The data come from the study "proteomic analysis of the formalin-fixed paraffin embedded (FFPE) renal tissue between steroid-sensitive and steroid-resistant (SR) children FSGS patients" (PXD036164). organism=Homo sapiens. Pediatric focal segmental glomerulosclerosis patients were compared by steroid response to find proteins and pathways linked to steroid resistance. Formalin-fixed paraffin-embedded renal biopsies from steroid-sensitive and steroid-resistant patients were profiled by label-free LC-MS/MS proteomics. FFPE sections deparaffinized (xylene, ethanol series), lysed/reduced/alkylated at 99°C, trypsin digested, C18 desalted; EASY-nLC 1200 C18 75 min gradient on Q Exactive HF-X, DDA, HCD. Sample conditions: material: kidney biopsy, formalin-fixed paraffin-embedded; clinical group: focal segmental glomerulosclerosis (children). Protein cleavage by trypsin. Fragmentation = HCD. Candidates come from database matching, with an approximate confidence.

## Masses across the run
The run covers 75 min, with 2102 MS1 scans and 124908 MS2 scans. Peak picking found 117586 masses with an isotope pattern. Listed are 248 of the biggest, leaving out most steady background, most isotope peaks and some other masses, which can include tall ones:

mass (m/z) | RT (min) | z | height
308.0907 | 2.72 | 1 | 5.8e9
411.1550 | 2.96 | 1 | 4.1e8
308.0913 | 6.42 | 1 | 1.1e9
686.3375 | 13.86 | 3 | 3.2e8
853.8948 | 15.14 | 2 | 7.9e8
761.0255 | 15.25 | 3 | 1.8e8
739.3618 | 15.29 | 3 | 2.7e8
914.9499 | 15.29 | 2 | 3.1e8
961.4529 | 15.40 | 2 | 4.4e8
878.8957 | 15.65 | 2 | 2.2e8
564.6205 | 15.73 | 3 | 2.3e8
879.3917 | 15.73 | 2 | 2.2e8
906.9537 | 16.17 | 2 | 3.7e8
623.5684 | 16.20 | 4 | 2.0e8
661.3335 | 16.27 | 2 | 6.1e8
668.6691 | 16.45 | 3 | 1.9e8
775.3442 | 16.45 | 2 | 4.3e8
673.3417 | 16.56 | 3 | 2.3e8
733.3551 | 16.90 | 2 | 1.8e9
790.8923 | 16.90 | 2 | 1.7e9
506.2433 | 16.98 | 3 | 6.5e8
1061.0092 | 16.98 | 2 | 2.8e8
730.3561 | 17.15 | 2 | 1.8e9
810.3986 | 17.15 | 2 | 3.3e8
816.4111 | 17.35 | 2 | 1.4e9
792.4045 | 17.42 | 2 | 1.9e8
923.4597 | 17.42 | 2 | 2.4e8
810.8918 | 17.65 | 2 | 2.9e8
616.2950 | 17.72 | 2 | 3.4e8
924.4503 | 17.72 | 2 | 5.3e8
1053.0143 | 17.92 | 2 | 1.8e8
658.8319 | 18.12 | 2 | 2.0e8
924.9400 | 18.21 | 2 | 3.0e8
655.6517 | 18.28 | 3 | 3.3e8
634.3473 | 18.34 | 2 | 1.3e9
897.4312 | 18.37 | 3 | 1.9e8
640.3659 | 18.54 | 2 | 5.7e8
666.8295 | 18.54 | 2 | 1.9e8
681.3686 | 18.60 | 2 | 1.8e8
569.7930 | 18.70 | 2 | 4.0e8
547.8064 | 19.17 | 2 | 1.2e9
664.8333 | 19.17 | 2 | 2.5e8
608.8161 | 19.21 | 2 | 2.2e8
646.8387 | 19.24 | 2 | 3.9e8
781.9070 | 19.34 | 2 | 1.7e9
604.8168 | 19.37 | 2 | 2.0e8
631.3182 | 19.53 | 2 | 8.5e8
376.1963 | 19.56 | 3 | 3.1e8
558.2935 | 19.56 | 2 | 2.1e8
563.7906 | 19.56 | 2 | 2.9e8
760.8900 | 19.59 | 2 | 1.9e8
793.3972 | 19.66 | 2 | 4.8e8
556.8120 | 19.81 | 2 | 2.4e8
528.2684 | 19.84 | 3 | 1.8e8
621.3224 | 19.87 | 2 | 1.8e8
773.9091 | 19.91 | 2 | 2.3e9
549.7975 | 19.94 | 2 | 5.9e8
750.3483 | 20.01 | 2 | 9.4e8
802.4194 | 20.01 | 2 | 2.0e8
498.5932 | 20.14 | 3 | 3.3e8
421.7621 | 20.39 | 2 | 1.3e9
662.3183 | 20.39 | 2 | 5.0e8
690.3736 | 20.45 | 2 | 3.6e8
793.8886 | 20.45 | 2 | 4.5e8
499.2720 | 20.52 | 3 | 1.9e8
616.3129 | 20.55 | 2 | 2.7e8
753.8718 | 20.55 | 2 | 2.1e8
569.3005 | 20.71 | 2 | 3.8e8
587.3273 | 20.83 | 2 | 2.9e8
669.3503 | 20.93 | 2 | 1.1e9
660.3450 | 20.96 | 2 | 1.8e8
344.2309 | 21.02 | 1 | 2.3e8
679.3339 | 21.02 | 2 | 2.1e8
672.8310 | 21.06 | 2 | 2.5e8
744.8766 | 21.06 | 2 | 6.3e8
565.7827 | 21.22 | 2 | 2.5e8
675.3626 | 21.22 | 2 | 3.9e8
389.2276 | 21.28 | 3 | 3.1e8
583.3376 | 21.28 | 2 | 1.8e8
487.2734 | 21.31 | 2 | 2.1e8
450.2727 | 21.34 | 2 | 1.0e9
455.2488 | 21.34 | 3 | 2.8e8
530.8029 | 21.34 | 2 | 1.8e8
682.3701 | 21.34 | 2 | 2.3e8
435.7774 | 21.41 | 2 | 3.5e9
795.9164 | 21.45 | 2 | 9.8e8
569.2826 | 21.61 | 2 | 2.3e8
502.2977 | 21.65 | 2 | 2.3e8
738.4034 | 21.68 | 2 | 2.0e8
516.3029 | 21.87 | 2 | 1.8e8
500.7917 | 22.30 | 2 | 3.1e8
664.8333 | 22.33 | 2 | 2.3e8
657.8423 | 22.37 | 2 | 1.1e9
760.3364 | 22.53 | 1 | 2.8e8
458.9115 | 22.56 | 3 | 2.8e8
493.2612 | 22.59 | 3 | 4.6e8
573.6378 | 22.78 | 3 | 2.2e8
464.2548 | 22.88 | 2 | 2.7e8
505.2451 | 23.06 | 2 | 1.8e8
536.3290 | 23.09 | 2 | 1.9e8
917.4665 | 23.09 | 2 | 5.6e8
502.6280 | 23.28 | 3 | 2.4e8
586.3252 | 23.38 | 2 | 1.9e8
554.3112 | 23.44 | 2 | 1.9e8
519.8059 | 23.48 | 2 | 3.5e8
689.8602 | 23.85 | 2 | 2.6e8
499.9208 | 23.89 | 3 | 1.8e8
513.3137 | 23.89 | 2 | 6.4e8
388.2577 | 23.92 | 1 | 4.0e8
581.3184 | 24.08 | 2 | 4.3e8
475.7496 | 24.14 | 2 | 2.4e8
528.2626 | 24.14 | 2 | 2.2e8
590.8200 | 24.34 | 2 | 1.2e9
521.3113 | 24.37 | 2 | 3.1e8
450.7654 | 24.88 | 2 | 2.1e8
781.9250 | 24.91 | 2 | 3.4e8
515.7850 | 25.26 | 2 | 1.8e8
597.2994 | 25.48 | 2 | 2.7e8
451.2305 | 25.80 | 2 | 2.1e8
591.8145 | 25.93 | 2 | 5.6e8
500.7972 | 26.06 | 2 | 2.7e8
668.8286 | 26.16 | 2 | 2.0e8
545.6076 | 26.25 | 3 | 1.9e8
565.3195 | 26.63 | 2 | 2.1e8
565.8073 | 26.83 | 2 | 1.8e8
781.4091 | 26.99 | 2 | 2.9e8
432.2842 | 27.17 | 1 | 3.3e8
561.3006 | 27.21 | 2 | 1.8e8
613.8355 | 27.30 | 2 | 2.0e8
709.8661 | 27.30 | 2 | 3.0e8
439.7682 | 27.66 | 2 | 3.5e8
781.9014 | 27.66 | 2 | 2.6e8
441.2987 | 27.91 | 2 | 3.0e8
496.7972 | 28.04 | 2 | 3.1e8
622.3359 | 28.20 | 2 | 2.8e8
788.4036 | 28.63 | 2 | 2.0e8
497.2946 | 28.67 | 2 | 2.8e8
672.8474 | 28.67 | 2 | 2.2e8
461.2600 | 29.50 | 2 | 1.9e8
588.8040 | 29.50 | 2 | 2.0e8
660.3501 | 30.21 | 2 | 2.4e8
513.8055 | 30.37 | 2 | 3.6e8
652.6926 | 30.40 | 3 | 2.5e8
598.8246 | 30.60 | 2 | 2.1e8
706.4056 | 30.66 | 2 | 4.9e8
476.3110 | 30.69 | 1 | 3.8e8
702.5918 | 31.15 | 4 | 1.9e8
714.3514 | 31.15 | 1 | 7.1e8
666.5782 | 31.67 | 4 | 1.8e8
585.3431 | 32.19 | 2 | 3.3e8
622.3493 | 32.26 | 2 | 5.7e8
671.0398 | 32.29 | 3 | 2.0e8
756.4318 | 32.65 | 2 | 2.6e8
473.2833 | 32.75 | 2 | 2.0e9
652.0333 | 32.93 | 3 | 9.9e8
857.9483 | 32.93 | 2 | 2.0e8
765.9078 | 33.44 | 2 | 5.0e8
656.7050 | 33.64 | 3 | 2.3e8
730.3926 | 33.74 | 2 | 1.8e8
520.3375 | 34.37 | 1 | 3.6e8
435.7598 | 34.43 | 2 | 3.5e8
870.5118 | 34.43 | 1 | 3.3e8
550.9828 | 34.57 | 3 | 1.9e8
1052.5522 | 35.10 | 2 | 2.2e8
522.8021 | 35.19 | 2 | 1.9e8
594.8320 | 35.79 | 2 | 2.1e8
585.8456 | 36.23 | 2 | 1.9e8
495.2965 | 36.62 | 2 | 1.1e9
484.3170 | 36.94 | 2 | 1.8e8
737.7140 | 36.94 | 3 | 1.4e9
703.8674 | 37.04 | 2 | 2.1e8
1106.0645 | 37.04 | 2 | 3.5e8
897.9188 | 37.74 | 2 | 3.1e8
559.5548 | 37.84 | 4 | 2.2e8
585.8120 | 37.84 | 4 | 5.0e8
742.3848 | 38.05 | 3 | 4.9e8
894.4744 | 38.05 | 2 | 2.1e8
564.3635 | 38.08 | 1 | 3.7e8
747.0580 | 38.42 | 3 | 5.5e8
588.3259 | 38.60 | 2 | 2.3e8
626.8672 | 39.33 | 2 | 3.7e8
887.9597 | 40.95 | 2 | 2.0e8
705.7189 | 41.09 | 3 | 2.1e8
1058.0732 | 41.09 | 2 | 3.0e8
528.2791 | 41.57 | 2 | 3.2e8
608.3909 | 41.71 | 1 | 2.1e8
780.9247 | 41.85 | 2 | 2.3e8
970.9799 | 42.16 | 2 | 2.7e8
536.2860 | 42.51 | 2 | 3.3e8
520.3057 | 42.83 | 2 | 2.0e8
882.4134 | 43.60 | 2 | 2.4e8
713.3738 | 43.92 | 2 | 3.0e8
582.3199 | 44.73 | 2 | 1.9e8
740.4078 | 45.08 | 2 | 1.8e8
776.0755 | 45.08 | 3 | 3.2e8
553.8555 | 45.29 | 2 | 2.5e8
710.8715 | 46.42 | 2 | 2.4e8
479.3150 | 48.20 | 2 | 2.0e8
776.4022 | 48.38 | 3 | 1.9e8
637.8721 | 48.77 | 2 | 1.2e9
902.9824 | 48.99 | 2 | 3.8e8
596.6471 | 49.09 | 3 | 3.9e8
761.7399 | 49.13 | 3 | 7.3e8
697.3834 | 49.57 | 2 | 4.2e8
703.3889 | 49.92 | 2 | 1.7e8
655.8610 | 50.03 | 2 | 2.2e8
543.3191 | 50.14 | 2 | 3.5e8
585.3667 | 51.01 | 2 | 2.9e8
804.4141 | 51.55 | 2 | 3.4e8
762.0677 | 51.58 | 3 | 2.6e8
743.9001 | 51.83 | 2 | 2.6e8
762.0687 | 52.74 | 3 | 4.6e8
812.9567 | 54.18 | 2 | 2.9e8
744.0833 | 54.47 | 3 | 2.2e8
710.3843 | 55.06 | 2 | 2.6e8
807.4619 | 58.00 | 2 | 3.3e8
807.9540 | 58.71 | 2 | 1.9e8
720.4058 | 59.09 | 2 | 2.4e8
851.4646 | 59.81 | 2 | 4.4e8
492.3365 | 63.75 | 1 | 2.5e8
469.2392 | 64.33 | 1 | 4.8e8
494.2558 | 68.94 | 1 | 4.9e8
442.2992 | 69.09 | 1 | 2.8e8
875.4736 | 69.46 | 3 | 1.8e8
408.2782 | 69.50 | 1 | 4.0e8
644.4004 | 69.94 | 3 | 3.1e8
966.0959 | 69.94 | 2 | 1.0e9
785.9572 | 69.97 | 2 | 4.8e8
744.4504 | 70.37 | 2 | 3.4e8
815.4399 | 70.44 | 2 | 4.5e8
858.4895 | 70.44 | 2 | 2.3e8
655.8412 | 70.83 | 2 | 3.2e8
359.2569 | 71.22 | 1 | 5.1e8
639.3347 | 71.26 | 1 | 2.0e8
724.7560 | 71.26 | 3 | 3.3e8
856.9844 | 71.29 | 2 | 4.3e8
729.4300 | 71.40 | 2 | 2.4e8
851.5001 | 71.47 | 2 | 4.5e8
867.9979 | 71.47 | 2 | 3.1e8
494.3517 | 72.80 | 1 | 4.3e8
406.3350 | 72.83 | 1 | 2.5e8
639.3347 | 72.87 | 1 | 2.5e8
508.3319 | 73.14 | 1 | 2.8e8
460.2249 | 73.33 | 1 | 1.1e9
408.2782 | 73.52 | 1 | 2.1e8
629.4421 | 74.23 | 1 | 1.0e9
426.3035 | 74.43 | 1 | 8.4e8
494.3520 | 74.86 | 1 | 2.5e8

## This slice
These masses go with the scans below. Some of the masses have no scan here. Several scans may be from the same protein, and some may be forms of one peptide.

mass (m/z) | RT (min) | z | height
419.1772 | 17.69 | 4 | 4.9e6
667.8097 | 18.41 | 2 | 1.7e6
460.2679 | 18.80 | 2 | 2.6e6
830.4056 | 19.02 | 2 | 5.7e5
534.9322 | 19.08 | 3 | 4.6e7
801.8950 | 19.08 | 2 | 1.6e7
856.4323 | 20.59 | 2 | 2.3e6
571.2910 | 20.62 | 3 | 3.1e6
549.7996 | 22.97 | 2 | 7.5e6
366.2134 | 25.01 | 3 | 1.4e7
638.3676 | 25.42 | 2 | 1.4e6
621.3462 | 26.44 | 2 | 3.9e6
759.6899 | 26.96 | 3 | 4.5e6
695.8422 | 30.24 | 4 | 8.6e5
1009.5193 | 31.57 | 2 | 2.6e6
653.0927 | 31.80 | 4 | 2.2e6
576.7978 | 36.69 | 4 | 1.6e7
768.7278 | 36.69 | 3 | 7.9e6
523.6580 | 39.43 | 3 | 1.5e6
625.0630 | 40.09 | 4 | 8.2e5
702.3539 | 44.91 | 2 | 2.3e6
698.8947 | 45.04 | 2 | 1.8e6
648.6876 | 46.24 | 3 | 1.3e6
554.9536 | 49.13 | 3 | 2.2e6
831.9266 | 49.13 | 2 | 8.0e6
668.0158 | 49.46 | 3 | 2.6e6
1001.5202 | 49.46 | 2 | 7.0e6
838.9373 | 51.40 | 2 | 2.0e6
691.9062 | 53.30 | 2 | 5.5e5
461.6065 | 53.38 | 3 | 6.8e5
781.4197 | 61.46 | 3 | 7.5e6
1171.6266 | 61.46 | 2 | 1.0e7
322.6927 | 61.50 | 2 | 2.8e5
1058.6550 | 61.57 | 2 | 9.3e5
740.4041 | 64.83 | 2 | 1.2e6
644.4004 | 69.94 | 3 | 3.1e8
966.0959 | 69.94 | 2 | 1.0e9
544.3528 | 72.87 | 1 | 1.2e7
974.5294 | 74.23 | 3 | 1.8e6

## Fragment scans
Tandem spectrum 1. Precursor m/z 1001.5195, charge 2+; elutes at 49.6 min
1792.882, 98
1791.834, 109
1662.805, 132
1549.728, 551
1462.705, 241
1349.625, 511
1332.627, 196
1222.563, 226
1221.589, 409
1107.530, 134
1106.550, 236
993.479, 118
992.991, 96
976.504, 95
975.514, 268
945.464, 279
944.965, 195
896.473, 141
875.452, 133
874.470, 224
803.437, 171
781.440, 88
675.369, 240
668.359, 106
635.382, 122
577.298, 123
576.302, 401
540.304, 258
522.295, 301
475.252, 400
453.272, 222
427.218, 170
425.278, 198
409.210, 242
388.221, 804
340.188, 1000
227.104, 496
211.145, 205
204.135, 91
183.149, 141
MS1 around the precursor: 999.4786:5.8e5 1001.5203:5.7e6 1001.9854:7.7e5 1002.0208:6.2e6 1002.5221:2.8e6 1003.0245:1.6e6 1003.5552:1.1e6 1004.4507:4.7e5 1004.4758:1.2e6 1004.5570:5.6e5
Peak annotations: 183.149 is a2, 204.135 is y2, 211.145 is b2, 227.104 is internal-PE, 340.188 is b3, 388.221 is y4, 425.278 is a4, 427.218 is internal-PEIS, 453.272 is b4, 475.252 is y5, 522.295 is b5-18, 540.304 is b5, 576.302 is y6, 635.382 is b6-18, 668.359 is internal-PEISIQ, 675.369 is y7, 781.440 is b7, 803.437 is y8, 874.470 is y9, 896.473 is b8, 944.965 is y18^2, 945.464 is y18^2+i, 975.514 is y10, 992.991 is precursor-17^2, 1106.550 is y11, 1221.589 is y12, 1332.627 is y13-17, 1349.625 is y13, 1462.705 is y14, 1549.728 is y15
What it could be:
1. IPEISIQDMTAQVTSPSGK, 0.99

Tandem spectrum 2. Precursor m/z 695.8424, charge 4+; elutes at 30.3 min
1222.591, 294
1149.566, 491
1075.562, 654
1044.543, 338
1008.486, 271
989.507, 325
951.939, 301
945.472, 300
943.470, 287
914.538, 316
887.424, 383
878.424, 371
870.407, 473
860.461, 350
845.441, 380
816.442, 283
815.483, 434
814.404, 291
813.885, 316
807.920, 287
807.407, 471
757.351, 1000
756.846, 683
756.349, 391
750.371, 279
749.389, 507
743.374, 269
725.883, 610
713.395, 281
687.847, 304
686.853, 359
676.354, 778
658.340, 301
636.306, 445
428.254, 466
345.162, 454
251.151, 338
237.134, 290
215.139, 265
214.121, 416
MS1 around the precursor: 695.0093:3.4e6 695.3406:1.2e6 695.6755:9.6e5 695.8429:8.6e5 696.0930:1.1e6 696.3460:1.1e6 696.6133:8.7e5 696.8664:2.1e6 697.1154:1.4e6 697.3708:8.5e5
Peak annotations: 237.134 is b2, 636.306 is b7, 725.883 is y12^2, 749.389 is b8, 756.846 is b14-18^2, 757.351 is b14-18^2+i, 807.407 is y13^2, 878.424 is b9, 887.424 is y14^2, 951.939 is y15^2
What it could be:
1. VHSPSGALEEC[Carbamidomethyl]YVTEIDQDK[Methyl]YAVR, 0.20
2. VHSPSGALEEC[Carbamidomethyl]YVTE[Methyl]IDQDKYAVR, 0.05
3. VHSPSGALEEC[Carbamidomethyl]YVTEID[Methyl]QDKYAVR, 0.05
4. VHSPSGALEEC[Carbamidomethyl]YVTEIDQD[Methyl]KYAVR, 0.05

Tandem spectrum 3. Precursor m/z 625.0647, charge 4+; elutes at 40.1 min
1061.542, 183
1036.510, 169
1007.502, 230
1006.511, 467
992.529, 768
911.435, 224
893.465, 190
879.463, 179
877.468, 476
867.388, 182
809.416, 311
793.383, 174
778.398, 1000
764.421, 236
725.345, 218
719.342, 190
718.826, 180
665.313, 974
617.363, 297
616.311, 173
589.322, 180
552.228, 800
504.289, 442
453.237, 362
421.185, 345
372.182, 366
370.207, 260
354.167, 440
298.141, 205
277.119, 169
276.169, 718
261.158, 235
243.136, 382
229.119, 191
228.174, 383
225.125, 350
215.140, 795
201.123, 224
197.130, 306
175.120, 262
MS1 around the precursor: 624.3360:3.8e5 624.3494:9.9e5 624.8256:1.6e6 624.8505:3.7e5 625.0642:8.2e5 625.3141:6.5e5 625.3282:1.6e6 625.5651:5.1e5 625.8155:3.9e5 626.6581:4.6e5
Peak annotations: 175.120 is y1, 276.169 is y2, 372.182 is b4, 617.363 is y5, 665.313 is b18^3, 718.826 is b13^2, 719.342 is b7-17, 764.421 is y6, 867.388 is b16^2, 893.465 is y7, 1061.542 is y9
What it could be:
1. VSGQGLH[Carbamidomethyl]EGHTFEPAEFIIDTR, 0.15
2. VSGQGLHEGH[Carbamidomethyl]TFEPAEFIIDTR, 0.10
3. [Carbamidomethyl]-VSGQGLHEGHTFEPAEFIIDTR, 0.05

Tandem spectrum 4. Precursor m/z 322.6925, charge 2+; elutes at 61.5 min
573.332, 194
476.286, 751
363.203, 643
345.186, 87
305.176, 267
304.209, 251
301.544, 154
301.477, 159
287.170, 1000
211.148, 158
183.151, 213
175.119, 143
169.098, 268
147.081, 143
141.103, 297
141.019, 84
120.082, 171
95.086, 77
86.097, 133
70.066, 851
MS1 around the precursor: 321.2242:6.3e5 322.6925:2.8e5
Peak annotations: none made
What it could be: none found

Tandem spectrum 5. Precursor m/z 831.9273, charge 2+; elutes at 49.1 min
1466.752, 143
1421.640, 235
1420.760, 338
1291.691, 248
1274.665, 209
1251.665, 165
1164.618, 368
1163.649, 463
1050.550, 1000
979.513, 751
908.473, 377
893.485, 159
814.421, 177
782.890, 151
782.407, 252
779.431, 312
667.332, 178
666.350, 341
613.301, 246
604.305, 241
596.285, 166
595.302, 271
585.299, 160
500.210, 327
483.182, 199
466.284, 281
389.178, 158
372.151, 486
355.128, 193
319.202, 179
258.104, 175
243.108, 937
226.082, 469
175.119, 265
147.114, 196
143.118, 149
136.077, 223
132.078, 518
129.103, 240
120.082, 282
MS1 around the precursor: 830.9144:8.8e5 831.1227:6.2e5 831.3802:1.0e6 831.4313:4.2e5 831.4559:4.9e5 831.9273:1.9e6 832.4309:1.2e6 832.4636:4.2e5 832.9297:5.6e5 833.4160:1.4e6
Peak annotations: 120.082 is Imm-F, 129.103 is y1-18, 147.114 is y1, 226.082 is b2-17, 243.108 is b2, 319.202 is y3, 355.128 is b3-17, 372.151 is b3, 483.182 is b4-17, 500.210 is b4, 585.299 is a5, 595.302 is y5, 613.301 is b5, 666.350 is y6, 779.431 is y7, 908.473 is y8, 979.513 is y9, 1050.550 is y10, 1163.649 is y11, 1274.665 is y12-17, 1291.691 is y12, 1420.760 is y13
What it could be:
1. NQEQLAAELAEFTAK, 0.99

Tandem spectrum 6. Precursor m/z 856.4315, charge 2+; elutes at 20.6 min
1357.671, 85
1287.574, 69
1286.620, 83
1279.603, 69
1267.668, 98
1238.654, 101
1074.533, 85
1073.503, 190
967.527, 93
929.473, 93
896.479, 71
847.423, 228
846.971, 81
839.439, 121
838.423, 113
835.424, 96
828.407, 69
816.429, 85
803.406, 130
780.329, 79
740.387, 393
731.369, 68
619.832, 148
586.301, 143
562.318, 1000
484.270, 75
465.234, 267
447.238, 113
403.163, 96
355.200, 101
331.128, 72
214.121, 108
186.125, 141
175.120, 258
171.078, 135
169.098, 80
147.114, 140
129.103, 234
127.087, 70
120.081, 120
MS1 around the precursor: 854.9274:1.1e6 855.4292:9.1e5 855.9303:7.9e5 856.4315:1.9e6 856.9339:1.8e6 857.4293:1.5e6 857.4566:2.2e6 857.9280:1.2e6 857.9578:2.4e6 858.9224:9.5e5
Peak annotations: 129.103 is y1-18, 147.114 is y1, 169.098 is b2, 355.200 is b4, 847.423 is precursor-18^2, 1073.503 is y9, 1286.620 is y11, 1357.671 is y12
What it could be:
1. APSVANVGSH[Carbamidomethyl]C[Carbamidomethyl]DLSLK, 0.30

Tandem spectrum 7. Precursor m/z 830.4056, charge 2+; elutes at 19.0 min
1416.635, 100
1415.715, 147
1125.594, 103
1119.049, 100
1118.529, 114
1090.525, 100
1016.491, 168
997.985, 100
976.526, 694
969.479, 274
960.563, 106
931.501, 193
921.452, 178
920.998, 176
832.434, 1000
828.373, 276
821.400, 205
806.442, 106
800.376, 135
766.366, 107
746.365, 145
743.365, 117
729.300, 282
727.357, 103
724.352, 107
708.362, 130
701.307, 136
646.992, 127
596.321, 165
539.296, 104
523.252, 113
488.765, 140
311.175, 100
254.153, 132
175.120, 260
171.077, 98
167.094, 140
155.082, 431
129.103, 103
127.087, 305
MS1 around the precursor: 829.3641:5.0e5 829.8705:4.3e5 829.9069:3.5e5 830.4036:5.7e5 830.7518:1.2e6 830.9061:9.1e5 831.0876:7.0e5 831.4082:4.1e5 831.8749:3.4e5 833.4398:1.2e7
Peak annotations: 175.120 is y1, 254.153 is internal-VPG, 701.307 is a5, 729.300 is b5, 800.376 is a6, 821.400 is precursor-18^2, 828.373 is b6, 832.434 is y8, 931.501 is y9, 1125.594 is y10
What it could be:
1. YNEQH[Carbamidomethyl]VPGSPFTAR, 0.35

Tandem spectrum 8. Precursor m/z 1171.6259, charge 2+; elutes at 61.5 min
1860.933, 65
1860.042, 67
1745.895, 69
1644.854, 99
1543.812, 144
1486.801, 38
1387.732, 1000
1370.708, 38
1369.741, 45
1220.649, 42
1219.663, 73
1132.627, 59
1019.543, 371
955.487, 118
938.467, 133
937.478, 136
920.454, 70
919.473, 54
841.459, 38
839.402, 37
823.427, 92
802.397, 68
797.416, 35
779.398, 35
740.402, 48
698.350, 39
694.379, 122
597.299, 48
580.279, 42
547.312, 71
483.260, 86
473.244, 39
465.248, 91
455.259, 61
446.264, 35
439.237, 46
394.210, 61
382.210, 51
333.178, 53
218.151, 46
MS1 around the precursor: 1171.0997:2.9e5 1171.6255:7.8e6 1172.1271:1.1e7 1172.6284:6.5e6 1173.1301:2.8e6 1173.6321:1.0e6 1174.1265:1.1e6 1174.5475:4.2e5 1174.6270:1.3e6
Peak annotations: 218.151 is y2, 333.178 is y3, 382.210 is internal-PGLN, 446.264 is y4, 455.259 is a6, 465.248 is b6-18, 473.244 is internal-PVEF, 483.260 is b6, 547.312 is y5, 580.279 is b7-17, 597.299 is b7, 694.379 is y6, 698.350 is b8, 823.427 is y7, 839.402 is b10-17, 937.478 is b11-18, 938.467 is b11-17, 955.487 is b11, 1019.543 is y9, 1132.627 is y10, 1219.663 is y11, 1369.741 is y13-18, 1370.708 is y13-17, 1387.732 is y13, 1486.801 is y14, 1543.812 is y15
What it could be:
1. ASGPGLNTTGVPASLPVEFTIDAK, 0.99

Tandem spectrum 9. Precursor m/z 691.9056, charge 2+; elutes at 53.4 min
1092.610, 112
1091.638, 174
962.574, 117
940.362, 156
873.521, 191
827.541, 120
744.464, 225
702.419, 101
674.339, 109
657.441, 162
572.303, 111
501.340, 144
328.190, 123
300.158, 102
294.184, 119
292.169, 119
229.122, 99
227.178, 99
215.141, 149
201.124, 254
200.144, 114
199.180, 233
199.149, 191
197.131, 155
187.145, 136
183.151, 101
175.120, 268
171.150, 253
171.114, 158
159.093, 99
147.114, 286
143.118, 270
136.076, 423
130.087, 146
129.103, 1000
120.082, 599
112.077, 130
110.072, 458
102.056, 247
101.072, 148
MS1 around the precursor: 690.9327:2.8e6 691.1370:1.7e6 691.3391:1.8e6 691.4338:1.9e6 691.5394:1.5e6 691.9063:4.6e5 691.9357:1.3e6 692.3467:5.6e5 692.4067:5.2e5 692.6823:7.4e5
Peak annotations: 102.056 is Imm-E, 120.082 is Imm-F, 129.103 is y1-18, 130.087 is y1-17, 136.076 is Imm-Y, 147.114 is y1, 292.169 is b2, 294.184 is y2, 1091.638 is y9
What it could be:
1. YKETDLLILFK, 0.90

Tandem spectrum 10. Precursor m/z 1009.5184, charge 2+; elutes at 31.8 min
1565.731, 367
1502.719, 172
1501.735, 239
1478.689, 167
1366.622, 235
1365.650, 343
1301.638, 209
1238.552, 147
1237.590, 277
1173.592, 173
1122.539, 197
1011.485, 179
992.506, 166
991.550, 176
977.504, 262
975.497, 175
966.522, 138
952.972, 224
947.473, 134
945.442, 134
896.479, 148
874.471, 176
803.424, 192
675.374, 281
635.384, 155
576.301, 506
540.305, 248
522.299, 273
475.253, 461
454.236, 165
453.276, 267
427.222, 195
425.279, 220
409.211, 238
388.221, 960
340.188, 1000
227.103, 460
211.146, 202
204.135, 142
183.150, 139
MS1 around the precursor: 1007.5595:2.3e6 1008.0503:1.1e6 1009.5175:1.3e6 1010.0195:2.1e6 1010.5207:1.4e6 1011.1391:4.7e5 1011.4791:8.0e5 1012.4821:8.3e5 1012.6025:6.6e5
Against scan 1, the neutral mass is about 16.00 Da heavier. Recurring here: scan 1's y2, y4, y5, y6, y7, y8, y9 and y10. Moved by the same mass: that scan's y11 to 1122.539, y12 to 1237.590, y13 to 1365.650, y14 to 1478.689, y15 to 1565.731.
Peak annotations: 183.150 is a2, 204.135 is y2, 211.146 is b2, 227.103 is internal-PE, 340.188 is b3, 388.221 is y4, 425.279 is a4, 427.222 is internal-PEIS, 453.276 is b4, 475.253 is y5, 522.299 is b5-18, 540.305 is b5, 576.301 is y6, 635.384 is b6-18, 675.374 is y7, 803.424 is y8, 874.471 is y9, 896.479 is b8, 952.972 is y18^2, 975.497 is y10, 1122.539 is y11, 1237.590 is y12, 1301.638 is y13-64, 1365.650 is y13, 1478.689 is y14, 1565.731 is y15
What it could be:
1. IPEISIQDM[Oxidation]TAQVTSPSGK, 0.99

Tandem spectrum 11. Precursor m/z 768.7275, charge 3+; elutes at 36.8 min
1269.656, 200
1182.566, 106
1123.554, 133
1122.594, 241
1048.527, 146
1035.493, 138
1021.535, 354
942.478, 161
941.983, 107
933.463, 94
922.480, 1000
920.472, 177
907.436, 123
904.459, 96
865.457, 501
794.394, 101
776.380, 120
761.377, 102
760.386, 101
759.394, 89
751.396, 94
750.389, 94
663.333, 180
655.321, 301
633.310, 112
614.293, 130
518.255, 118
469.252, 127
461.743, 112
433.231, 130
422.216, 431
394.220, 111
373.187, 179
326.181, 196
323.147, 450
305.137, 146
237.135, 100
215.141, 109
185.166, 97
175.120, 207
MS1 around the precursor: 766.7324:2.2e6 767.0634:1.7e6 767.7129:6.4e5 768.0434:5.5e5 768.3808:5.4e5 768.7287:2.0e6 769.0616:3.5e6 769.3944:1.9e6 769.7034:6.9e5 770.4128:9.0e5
Peak annotations: 237.135 is internal-HV, 305.137 is b3-18, 323.147 is b3, 373.187 is internal-PFQ, 394.220 is y4-18, 422.216 is b4, 433.231 is y9^2, 461.743 is y10^2, 469.252 is y5, 518.255 is b10^2, 614.293 is internal-PGSPFQ, 633.310 is b12-18^2, 655.321 is y7, 663.333 is b7, 750.389 is y8-18, 760.386 is b8, 865.457 is y9, 904.459 is y10-18, 907.436 is b9, 922.480 is y10, 933.463 is y19-17^2, 941.983 is y19^2, 942.478 is y19^2+i, 1021.535 is y11, 1035.493 is b10, 1122.594 is y12, 1182.566 is b11, 1269.656 is y13
What it could be:
1. GQHVPGSPFQFTVGPLGEGGAHK, 0.99

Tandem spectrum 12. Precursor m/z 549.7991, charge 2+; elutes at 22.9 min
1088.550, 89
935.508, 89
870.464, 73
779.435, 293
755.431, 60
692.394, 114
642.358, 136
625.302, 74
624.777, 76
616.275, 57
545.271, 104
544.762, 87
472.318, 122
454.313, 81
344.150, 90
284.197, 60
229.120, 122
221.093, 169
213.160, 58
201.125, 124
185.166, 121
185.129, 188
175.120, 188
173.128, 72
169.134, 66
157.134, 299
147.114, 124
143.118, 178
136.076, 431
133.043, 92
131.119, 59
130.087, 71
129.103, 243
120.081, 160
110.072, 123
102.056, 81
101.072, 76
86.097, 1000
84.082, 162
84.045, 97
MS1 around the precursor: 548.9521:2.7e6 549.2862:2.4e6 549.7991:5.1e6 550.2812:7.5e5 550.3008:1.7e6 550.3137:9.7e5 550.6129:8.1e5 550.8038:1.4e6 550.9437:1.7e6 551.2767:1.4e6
Peak annotations: 84.082 is Imm-K-17, 86.097 is Imm-L/I, 102.056 is a1, 110.072 is Imm-H, 129.103 is y1-18, 130.087 is y1-17, 147.114 is y1, 201.125 is a2, 229.120 is b2, 344.150 is b3, 642.358 is y6, 755.431 is y7, 870.464 is y8
What it could be:
1. [Formyl]-TVDLSSHLAK, 0.30

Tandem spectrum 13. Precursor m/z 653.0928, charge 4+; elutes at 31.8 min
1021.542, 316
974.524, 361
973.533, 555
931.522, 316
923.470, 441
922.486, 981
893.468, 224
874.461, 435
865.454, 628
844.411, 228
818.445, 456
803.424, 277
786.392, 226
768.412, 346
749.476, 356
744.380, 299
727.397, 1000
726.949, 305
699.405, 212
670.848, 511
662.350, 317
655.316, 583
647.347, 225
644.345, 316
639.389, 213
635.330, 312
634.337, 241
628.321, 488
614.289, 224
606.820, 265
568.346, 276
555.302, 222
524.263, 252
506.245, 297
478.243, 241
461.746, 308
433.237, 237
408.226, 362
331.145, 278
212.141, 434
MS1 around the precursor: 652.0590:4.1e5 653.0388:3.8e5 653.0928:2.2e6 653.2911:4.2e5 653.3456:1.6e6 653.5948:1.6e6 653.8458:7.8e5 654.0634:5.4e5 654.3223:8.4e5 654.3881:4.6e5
Peak annotations: 433.237 is y9^2, 461.746 is y10^2, 524.263 is b10-18^2, 606.820 is b11^2, 628.321 is b5, 635.330 is y13^2, 655.316 is y7, 670.848 is b12^2, 699.405 is a6, 727.397 is b6, 744.380 is b13^2, 768.412 is y8, 786.392 is b14-17^2, 865.454 is y9, 893.468 is y18^2, 922.486 is y10, 1021.542 is y11
What it could be:
1. YK[Methyl]GQHVPGSPFQFTVGPLGEGGAHK, 0.35

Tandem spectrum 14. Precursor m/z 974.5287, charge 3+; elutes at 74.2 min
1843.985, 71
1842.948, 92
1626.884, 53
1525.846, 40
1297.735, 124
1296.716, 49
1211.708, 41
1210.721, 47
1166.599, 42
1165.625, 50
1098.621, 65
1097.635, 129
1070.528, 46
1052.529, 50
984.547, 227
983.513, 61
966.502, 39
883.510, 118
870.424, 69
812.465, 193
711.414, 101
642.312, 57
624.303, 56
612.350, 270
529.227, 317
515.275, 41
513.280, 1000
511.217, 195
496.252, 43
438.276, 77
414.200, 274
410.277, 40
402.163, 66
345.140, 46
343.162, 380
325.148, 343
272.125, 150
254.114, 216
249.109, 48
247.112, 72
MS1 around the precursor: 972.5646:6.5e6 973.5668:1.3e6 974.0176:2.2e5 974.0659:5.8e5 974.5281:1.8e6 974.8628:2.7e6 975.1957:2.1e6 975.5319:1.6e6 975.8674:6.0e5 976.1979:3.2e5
Peak annotations: 254.114 is b3-18, 272.125 is b3, 325.148 is b4-18, 343.162 is b4, 345.140 is internal-SAAD, 414.200 is b5, 438.276 is internal-IPIN, 496.252 is y5-17, 511.217 is b6-18, 513.280 is y5, 529.227 is b6, 612.350 is y6, 624.303 is b7-18, 642.312 is b7, 711.414 is y7, 812.465 is y8, 883.510 is y9, 966.502 is b10, 984.547 is y10, 1097.635 is y11, 1166.599 is b12, 1210.721 is y12
What it could be:
1. [Formyl]-VGSAADIPINISETDLSLLTATVVPPSGR, 0.90

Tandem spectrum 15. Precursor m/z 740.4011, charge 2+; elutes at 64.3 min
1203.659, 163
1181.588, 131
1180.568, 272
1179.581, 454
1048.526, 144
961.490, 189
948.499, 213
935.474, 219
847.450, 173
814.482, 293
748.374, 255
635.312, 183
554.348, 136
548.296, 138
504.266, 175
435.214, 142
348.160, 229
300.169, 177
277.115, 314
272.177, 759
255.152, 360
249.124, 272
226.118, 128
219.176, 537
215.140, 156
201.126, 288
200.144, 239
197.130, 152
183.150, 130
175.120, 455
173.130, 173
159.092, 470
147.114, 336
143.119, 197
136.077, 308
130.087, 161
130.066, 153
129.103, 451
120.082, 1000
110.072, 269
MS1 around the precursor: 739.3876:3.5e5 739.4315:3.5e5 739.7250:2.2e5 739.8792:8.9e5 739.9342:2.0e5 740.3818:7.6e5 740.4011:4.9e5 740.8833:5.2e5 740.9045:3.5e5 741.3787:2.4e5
Peak annotations: 120.082 is Imm-F, 130.087 is y1-17, 147.114 is y1, 159.092 is Imm-W, 249.124 is a2, 277.115 is b2, 435.214 is y4, 548.296 is y5, 847.450 is y7, 948.499 is y8, 1203.659 is y11
What it could be:
1. FEAALTWILSSNK, 0.99

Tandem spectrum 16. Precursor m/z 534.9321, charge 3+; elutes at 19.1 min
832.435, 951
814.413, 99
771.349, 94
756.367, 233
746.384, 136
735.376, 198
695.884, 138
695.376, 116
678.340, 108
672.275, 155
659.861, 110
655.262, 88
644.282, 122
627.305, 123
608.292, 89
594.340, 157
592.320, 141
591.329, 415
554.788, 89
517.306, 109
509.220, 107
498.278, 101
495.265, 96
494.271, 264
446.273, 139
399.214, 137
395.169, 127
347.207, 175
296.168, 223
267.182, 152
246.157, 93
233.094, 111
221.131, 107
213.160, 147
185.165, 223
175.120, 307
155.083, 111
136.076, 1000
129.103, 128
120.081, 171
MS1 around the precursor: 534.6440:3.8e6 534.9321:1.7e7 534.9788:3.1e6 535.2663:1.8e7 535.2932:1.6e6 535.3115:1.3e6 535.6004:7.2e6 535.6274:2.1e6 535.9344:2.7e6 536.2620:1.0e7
Peak annotations: 120.081 is Imm-F, 136.076 is Imm-Y, 155.083 is internal-PG, 175.120 is y1, 246.157 is y2, 296.168 is y5^2, 347.207 is y3, 395.169 is internal-EQH, 494.271 is y4, 591.329 is y5, 644.282 is a5, 672.275 is b5, 735.376 is y7, 771.349 is b6, 814.413 is y8-18, 832.435 is y8
What it could be:
1. YNEQHVPGSPFTAR, 0.99

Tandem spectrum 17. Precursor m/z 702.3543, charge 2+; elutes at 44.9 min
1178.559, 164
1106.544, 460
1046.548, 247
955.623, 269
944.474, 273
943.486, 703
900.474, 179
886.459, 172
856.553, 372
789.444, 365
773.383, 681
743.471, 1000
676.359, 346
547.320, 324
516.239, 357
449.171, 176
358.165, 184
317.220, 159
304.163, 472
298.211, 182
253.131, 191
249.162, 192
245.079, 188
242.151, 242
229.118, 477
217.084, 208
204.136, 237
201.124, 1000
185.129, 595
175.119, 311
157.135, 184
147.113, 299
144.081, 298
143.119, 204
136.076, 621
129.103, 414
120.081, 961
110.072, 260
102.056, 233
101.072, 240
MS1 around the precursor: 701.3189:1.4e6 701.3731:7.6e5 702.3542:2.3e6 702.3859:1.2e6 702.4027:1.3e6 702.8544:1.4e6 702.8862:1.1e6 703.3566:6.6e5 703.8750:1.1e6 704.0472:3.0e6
Peak annotations: 101.072 is Imm-Q, 102.056 is Imm-E, 129.103 is y1-18, 147.113 is y1, 201.124 is a2, 204.136 is y2, 229.118 is b2, 317.220 is y3, 358.165 is b3, 676.359 is y6, 789.444 is y7, 900.474 is y8-17, 1046.548 is y9
What it could be:
1. DLEEQIETELGK, 0.99

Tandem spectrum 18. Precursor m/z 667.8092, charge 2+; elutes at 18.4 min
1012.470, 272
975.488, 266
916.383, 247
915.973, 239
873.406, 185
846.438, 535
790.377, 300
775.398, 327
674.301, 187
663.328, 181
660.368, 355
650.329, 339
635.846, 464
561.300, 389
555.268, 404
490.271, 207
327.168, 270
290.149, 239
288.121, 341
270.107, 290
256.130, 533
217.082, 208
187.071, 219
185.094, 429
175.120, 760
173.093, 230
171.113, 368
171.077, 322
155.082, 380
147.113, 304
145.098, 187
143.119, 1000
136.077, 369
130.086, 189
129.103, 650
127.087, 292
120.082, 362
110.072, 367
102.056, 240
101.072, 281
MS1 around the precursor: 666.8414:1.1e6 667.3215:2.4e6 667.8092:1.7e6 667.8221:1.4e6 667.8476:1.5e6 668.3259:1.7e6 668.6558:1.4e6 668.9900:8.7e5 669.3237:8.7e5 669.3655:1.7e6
Peak annotations: 101.072 is Imm-Q, 102.056 is Imm-E, 175.120 is y1, 185.094 is b2, 256.130 is b3, 327.168 is b4, 790.377 is y7, 873.406 is y8-64
What it could be:
1. [Acetyl]-AAAAAM[Oxidation]AEQESAR, 0.90

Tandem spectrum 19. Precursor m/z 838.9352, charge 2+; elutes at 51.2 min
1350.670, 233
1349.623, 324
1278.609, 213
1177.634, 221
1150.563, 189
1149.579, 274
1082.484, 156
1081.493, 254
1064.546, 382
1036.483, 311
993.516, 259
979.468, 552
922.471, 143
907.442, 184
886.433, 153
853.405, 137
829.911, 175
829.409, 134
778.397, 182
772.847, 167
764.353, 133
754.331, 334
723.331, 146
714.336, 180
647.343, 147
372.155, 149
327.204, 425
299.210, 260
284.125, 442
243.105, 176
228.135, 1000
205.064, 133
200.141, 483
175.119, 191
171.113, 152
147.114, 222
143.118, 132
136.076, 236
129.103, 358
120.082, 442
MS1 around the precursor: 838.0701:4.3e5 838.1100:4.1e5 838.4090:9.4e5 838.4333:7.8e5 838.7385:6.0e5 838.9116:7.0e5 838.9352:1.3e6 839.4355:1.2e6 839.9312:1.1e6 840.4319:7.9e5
Peak annotations: 120.082 is Imm-F, 147.114 is y1, 243.105 is b2, 372.155 is b3, 829.911 is precursor-18^2, 922.471 is y8, 979.468 is b9-18, 993.516 is y9, 1064.546 is y10, 1177.634 is y11
What it could be:
1. NQEQLAAELAE[Methyl]FTAK, 0.40
2. NQEQLAAE[Methyl]LAEFTAK, 0.40

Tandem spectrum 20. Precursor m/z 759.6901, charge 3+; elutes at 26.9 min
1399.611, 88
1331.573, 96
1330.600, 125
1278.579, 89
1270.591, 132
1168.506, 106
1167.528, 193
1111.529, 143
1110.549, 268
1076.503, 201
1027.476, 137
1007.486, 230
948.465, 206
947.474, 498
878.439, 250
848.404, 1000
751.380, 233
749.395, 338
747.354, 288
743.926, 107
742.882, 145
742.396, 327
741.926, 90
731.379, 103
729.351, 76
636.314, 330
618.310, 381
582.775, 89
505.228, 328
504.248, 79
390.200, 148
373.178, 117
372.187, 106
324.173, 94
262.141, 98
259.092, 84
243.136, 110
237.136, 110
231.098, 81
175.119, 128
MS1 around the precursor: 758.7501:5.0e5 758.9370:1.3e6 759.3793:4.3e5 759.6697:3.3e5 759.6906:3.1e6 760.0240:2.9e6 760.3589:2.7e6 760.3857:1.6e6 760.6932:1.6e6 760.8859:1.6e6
Peak annotations: 231.098 is internal-TE, 237.136 is b2, 243.136 is internal-LE, 259.092 is internal-EE, 262.141 is y2, 324.173 is b3, 372.187 is y3-18, 373.178 is y3-17, 390.200 is y3, 504.248 is b10^2, 505.228 is y4, 618.310 is y5, 636.314 is b7, 729.351 is y6-18, 731.379 is b8-18, 747.354 is y6, 749.395 is b8, 848.404 is y7, 878.439 is b9, 947.474 is y8, 1007.486 is b10, 1110.549 is y9, 1167.528 is b11, 1270.591 is y10, 1330.600 is b12, 1399.611 is y11
What it could be:
1. VHSPSGALEEC[Carbamidomethyl]YVTEIDQDK, 0.99

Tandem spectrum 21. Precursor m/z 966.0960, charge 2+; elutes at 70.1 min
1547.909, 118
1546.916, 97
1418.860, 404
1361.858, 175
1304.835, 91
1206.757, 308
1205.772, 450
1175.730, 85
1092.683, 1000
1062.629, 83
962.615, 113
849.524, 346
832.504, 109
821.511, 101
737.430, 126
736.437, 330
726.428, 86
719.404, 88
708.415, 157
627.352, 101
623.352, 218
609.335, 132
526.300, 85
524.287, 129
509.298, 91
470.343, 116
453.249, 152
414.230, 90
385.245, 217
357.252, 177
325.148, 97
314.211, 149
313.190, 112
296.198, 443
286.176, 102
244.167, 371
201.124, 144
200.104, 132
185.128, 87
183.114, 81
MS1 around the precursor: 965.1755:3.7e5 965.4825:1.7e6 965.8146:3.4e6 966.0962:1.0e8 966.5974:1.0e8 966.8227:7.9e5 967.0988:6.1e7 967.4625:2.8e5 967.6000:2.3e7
Peak annotations: 183.114 is b2-18, 185.128 is internal-IA, 200.104 is internal-AQ, 201.124 is b2, 244.167 is y2, 286.176 is internal-TIA, 296.198 is b3-18, 313.190 is internal-IAQ, 314.211 is b3, 357.252 is y3, 385.245 is b4, 453.249 is internal-PNIQ, 470.343 is y4, 524.287 is internal-PNIQA, 609.335 is b7-18, 623.352 is internal-PNIQAV, 627.352 is b7, 708.415 is b8-18, 726.428 is b8, 1092.683 is y10, 1205.772 is y11, 1304.835 is y12, 1361.858 is y13, 1418.860 is y14, 1546.916 is y15, 1547.909 is y15+i
What it could be:
1. VTIAQGGVLPNIQAVLLPK, 0.99

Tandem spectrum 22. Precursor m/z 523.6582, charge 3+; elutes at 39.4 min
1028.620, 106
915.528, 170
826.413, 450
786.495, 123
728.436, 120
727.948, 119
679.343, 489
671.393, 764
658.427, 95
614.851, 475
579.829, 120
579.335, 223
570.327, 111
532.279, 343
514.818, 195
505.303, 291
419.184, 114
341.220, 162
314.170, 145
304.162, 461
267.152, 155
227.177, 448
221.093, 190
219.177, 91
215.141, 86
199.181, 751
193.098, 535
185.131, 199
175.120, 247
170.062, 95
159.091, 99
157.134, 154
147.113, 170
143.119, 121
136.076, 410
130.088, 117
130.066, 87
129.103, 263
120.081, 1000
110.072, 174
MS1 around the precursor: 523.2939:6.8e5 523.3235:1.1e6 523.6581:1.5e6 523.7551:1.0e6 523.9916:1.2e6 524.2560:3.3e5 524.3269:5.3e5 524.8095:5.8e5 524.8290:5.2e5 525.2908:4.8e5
Peak annotations: 157.134 is a2, 175.120 is y1, 185.131 is b2, 579.829 is y11^2, 728.436 is y14^2
What it could be:
1. LALLNASLVKGNLSR, 0.90

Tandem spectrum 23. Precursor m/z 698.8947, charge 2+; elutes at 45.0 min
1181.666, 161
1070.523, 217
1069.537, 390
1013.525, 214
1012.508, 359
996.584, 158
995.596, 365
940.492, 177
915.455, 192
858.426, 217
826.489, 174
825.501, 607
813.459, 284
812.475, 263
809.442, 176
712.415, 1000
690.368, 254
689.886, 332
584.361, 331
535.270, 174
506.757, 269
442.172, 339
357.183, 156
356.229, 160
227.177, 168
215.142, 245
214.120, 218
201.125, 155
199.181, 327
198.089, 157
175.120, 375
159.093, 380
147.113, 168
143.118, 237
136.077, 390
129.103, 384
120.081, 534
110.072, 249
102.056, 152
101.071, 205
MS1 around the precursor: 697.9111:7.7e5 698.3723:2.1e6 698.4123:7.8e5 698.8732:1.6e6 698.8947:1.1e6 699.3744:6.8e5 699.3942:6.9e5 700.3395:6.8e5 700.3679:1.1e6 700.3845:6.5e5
Peak annotations: 101.071 is a1, 159.093 is Imm-W, 175.120 is y1, 198.089 is b2-18, 199.181 is internal-LL-28, 227.177 is internal-LL, 357.183 is y3-17, 442.172 is b4-17, 584.361 is y5, 689.886 is precursor-18^2, 690.368 is precursor-17^2, 712.415 is y7, 825.501 is y8, 995.596 is y10, 1181.666 is y11
What it could be:
1. QSWGLLGAPIQAR, 0.99
Likely also present: GVGLGPGPMGLMGPR [z=2] - 214.120 is b3, 915.455 is y9, 1012.508 is y10, 1069.537 is y11

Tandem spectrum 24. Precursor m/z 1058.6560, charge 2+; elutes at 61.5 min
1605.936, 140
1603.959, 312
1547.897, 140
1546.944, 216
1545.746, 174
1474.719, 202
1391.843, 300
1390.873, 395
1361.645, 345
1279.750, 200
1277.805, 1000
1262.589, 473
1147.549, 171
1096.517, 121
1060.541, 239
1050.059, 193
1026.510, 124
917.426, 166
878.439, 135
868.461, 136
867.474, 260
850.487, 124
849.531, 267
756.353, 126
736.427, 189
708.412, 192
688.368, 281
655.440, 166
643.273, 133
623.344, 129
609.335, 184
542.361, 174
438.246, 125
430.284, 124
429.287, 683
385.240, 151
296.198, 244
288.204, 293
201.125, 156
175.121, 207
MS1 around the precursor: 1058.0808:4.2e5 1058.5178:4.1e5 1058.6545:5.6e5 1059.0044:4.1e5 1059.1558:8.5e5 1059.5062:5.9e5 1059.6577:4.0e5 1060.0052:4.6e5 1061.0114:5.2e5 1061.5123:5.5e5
Peak annotations: 201.125 is b2, 296.198 is b3-18, 385.240 is b4, 429.287 is y3, 542.361 is y4, 609.335 is b7-18, 623.344 is internal-PNIQAV, 655.440 is y5, 708.412 is b8-18, 1277.805 is y11, 1390.873 is y12, 1546.944 is y14, 1603.959 is y15
What it could be:
1. VTIAQGGVLPNIQAVLLPK[Carbamidomethyl]K, 0.40

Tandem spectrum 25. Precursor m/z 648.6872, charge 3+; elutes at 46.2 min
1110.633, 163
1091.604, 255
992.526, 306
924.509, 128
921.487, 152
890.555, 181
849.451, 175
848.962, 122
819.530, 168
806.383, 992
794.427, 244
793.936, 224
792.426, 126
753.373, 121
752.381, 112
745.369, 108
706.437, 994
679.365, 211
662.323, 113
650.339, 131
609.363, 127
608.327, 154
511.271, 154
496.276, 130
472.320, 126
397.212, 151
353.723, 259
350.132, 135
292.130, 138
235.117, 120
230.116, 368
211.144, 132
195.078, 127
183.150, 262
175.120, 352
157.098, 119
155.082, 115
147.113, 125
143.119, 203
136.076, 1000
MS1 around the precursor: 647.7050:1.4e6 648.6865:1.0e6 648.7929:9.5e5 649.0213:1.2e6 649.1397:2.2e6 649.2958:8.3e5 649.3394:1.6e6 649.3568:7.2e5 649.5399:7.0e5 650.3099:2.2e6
Peak annotations: 175.120 is y1, 230.116 is b2, 397.212 is internal-PGLE, 496.276 is internal-PGLEV, 608.327 is y6, 679.365 is y7, 792.426 is b16-18^2, 793.936 is y16^2, 848.962 is y17-18^2, 849.451 is y17-17^2, 921.487 is y9, 992.526 is y10, 1091.604 is y11
What it could be:
1. TQQPGLEVVAEIAGHAPAR, 0.90

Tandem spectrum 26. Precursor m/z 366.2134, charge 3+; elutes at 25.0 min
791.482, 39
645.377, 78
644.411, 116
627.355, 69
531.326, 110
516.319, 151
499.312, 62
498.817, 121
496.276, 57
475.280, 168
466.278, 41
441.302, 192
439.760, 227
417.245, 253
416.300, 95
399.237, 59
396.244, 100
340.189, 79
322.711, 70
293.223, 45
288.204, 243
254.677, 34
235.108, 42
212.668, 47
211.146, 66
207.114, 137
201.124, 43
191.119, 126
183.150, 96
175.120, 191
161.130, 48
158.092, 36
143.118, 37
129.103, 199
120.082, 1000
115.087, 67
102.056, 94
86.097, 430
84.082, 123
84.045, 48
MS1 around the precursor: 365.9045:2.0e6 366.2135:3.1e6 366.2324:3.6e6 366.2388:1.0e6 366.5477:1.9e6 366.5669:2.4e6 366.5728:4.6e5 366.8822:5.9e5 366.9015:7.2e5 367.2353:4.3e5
Peak annotations: 86.097 is Imm-L/I, 120.082 is Imm-F, 158.092 is y1-17, 175.120 is y1, 191.119 is a2, 207.114 is internal-SF-28, 235.108 is internal-SF, 322.711 is y5^2, 396.244 is y6^2, 416.300 is y3, 439.760 is y7^2, 466.278 is y8-18^2, 475.280 is y8^2, 531.326 is y4, 644.411 is y5, 791.482 is y6
What it could be:
1. FASFIDK[Methyl]VR, 0.55

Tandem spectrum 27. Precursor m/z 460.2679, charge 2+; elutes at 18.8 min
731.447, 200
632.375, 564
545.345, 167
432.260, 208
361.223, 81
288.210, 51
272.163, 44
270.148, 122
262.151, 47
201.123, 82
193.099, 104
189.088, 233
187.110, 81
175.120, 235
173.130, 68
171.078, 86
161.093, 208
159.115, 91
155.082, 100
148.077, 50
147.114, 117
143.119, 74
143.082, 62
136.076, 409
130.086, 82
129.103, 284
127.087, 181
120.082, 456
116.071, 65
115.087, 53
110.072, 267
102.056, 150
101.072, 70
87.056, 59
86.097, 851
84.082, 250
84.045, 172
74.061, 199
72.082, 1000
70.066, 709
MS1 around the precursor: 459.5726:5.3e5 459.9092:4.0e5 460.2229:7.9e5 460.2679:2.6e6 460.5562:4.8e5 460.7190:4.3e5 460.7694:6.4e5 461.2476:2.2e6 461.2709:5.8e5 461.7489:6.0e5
Peak annotations: 72.082 is Imm-V, 74.061 is a1, 86.097 is Imm-L/I, 159.115 is internal-SV-28, 161.093 is a2, 171.078 is b2-18, 173.130 is internal-SL-28, 175.120 is y1, 187.110 is internal-SV, 189.088 is b2, 201.123 is internal-SL, 262.151 is y2, 270.148 is b3-18, 272.163 is internal-SLA, 361.223 is y3, 432.260 is y4, 545.345 is y5, 632.375 is y6, 731.447 is y7
What it could be:
1. TSVSLAVSR, 0.99

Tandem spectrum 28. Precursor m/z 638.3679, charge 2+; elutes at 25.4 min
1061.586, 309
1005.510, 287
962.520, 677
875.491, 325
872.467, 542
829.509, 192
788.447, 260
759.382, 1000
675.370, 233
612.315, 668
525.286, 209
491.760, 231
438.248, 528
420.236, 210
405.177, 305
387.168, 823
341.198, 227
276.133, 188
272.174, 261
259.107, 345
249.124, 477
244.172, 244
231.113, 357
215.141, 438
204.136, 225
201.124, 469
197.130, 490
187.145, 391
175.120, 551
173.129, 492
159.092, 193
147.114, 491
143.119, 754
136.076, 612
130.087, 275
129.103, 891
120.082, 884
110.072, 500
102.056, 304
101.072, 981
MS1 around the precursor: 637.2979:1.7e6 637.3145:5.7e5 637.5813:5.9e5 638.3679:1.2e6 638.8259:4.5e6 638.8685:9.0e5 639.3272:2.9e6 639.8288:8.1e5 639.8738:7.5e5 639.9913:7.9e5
Peak annotations: 101.072 is Imm-Q, 129.103 is y1-18, 130.087 is y1-17, 147.114 is y1, 187.145 is a2, 197.130 is b2-18, 215.141 is b2, 438.248 is y8^2, 675.370 is y6, 788.447 is y7, 872.467 is b8, 875.491 is y8, 962.520 is y9, 1061.586 is y10
What it could be:
1. LTVSSLQE[Methyl]SGLK, 0.85

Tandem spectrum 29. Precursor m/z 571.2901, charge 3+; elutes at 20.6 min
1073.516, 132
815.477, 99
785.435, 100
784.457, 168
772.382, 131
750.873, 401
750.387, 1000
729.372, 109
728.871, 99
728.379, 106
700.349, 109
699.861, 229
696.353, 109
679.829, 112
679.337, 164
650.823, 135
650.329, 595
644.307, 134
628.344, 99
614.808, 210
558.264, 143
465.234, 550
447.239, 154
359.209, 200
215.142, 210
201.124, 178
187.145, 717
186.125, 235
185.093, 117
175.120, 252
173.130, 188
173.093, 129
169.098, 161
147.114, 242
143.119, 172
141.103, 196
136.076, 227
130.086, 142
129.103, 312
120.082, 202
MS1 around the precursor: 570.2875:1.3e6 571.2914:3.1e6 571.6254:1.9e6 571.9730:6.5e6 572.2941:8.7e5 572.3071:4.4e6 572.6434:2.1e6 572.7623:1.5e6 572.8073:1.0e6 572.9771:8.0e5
Peak annotations: 129.103 is y1-18, 130.086 is y1-17, 141.103 is a2, 147.114 is y1, 169.098 is b2, 465.234 is y7^2, 679.337 is y12^2, 728.871 is y13^2, 729.372 is y13^2+i, 772.382 is y14^2, 1073.516 is y9
What it could be:
1. APSVANVGSH[Carbamidomethyl]C[Carbamidomethyl]DLSLK, 0.35

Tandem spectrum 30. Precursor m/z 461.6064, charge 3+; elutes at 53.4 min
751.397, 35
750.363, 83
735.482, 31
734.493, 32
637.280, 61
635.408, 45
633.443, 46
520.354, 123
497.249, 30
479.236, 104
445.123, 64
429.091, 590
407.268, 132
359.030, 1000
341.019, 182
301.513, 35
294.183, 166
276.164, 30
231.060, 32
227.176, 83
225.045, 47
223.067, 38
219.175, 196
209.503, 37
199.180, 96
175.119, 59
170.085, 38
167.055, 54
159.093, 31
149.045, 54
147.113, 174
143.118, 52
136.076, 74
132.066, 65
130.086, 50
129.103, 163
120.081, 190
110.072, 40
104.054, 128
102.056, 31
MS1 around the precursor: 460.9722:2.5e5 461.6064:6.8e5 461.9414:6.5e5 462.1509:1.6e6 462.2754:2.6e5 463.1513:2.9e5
Peak annotations: 102.056 is Imm-E, 120.081 is Imm-F, 129.103 is y1-18, 130.086 is y1-17, 136.076 is Imm-Y, 147.113 is y1, 294.183 is y2, 407.268 is y3, 520.354 is y4, 633.443 is y5, 637.280 is b5, 750.363 is b6
What it could be:
1. YKETDLLILFK, 0.99

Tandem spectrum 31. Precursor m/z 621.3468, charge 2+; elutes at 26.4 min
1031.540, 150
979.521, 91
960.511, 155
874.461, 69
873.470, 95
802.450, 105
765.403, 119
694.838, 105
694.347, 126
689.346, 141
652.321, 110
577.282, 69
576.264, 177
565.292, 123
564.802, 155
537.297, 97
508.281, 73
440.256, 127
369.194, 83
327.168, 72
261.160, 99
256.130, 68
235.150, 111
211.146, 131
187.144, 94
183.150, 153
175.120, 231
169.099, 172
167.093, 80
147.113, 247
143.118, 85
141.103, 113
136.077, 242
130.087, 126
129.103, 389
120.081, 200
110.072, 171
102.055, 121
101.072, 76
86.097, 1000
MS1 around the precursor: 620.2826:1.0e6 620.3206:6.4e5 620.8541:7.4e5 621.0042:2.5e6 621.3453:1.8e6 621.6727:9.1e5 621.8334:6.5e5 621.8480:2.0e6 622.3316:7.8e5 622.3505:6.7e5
Peak annotations: 86.097 is Imm-L/I, 102.055 is Imm-E, 129.103 is y1-18, 130.087 is y1-17, 141.103 is internal-PA-28, 147.113 is y1, 169.099 is internal-PA, 183.150 is a2, 211.146 is b2, 256.130 is internal-PAS, 261.160 is y2, 327.168 is internal-PASA, 440.256 is b5, 564.802 is y11^2, 576.264 is y5, 689.346 is y6, 802.450 is y7, 873.470 is y8, 960.511 is y9, 1031.540 is y10
What it could be:
1. LPASALLGEENK, 0.99

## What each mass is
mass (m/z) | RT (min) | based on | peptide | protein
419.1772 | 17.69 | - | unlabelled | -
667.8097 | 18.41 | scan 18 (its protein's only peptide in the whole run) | [Acetyl]-AAAAAM[Oxidation]AEQESAR | GET4 (rests on one peptide)
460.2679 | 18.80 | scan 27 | TSVSLAVSR | AP2A2
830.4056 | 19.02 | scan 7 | YNEQH[Carbamidomethyl]VPGSPFTAR (only a guess) | FLNA, if the peptide is right
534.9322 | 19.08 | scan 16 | YNEQHVPGSPFTAR | FLNA
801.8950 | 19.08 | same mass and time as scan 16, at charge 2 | YNEQHVPGSPFTAR | FLNA
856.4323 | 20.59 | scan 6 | APSVANVGSH[Carbamidomethyl]C[Carbamidomethyl]DLSLK (only a guess) | FLNA, if the peptide is right
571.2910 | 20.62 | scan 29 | APSVANVGSH[Carbamidomethyl]C[Carbamidomethyl]DLSLK (only a guess) | FLNA, if the peptide is right
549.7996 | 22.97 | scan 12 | [Formyl]-TVDLSSHLAK (only a guess) | RPN1, if the peptide is right
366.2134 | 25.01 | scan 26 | FASFIDK[Methyl]VR (uncertain) | KRT1 (or a close relative), a contaminant, if the peptide is right
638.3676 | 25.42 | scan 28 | LTVSSLQE[Methyl]SGLK | FLNA
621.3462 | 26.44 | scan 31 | LPASALLGEENK | ACADL
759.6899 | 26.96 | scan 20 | VHSPSGALEEC[Carbamidomethyl]YVTEIDQDK | FLNA
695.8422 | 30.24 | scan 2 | VHSPSGALEEC[Carbamidomethyl]YVTEIDQDK[Methyl]YAVR (only a guess) | FLNA, if the peptide is right
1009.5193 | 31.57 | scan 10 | IPEISIQDM[Oxidation]TAQVTSPSGK | FLNA
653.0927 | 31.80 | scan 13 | YK[Methyl]GQHVPGSPFQFTVGPLGEGGAHK (only a guess) | FLNA, if the peptide is right
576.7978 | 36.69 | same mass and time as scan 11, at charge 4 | GQHVPGSPFQFTVGPLGEGGAHK | FLNA (or a close relative)
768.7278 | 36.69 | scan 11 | GQHVPGSPFQFTVGPLGEGGAHK | FLNA (or a close relative)
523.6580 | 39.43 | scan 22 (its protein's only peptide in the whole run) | LALLNASLVKGNLSR | BAIAP3 (rests on one peptide)
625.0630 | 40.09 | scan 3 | VSGQGLH[Carbamidomethyl]EGHTFEPAEFIIDTR (only a guess) | FLNA, if the peptide is right
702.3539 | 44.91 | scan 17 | DLEEQIETELGK | CCDC22
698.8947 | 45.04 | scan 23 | QSWGLLGAPIQAR | CCDC22
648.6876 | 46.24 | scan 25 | TQQPGLEVVAEIAGHAPAR | MAN1C1
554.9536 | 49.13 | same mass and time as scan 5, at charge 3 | NQEQLAAELAEFTAK | RDX
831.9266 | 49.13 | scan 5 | NQEQLAAELAEFTAK | RDX
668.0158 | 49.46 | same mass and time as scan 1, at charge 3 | IPEISIQDMTAQVTSPSGK | FLNA
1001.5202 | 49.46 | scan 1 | IPEISIQDMTAQVTSPSGK | FLNA
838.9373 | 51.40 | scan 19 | NQEQLAAELAE[Methyl]FTAK (only a guess) | RDX, if the peptide is right
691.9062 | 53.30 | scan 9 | YKETDLLILFK | SSB
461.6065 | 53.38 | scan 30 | YKETDLLILFK | SSB
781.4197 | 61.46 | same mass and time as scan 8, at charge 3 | ASGPGLNTTGVPASLPVEFTIDAK | FLNA
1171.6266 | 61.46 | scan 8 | ASGPGLNTTGVPASLPVEFTIDAK | FLNA
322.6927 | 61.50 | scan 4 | unlabelled | -
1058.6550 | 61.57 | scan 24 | VTIAQGGVLPNIQAVLLPK[Carbamidomethyl]K (only a guess) | H2AX (or a close relative), if the peptide is right
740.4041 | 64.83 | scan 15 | FEAALTWILSSNK | LEMD2
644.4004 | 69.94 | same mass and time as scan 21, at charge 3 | VTIAQGGVLPNIQAVLLPK | H2AX (or a close relative)
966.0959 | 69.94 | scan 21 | VTIAQGGVLPNIQAVLLPK | H2AX (or a close relative)
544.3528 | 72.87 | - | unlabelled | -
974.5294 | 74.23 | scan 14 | [Formyl]-VGSAADIPINISETDLSLLTATVVPPSGR | FLNA

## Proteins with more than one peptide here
- Scans 1, 8, 10, 11, 14, 16, 20 and 28: 7 peptides of Filamin-A (FLNA, P21333). These scans cover residues 1550-1573, 1938-1951, 1965-1993, 2166-2184, 2218-2240, 2335-2346 and 2368-2387 of its 2647 residues. 1 of the peptides could also come from a close relative. Scans 2, 3, 6, 7, 13 and 29 may belong here too.
- Scans 17 and 23: 2 peptides of Coiled-coil domain-containing protein 22 (CCDC22, O60826). These scans cover residues 258-270 and 586-597 of its 627 residues.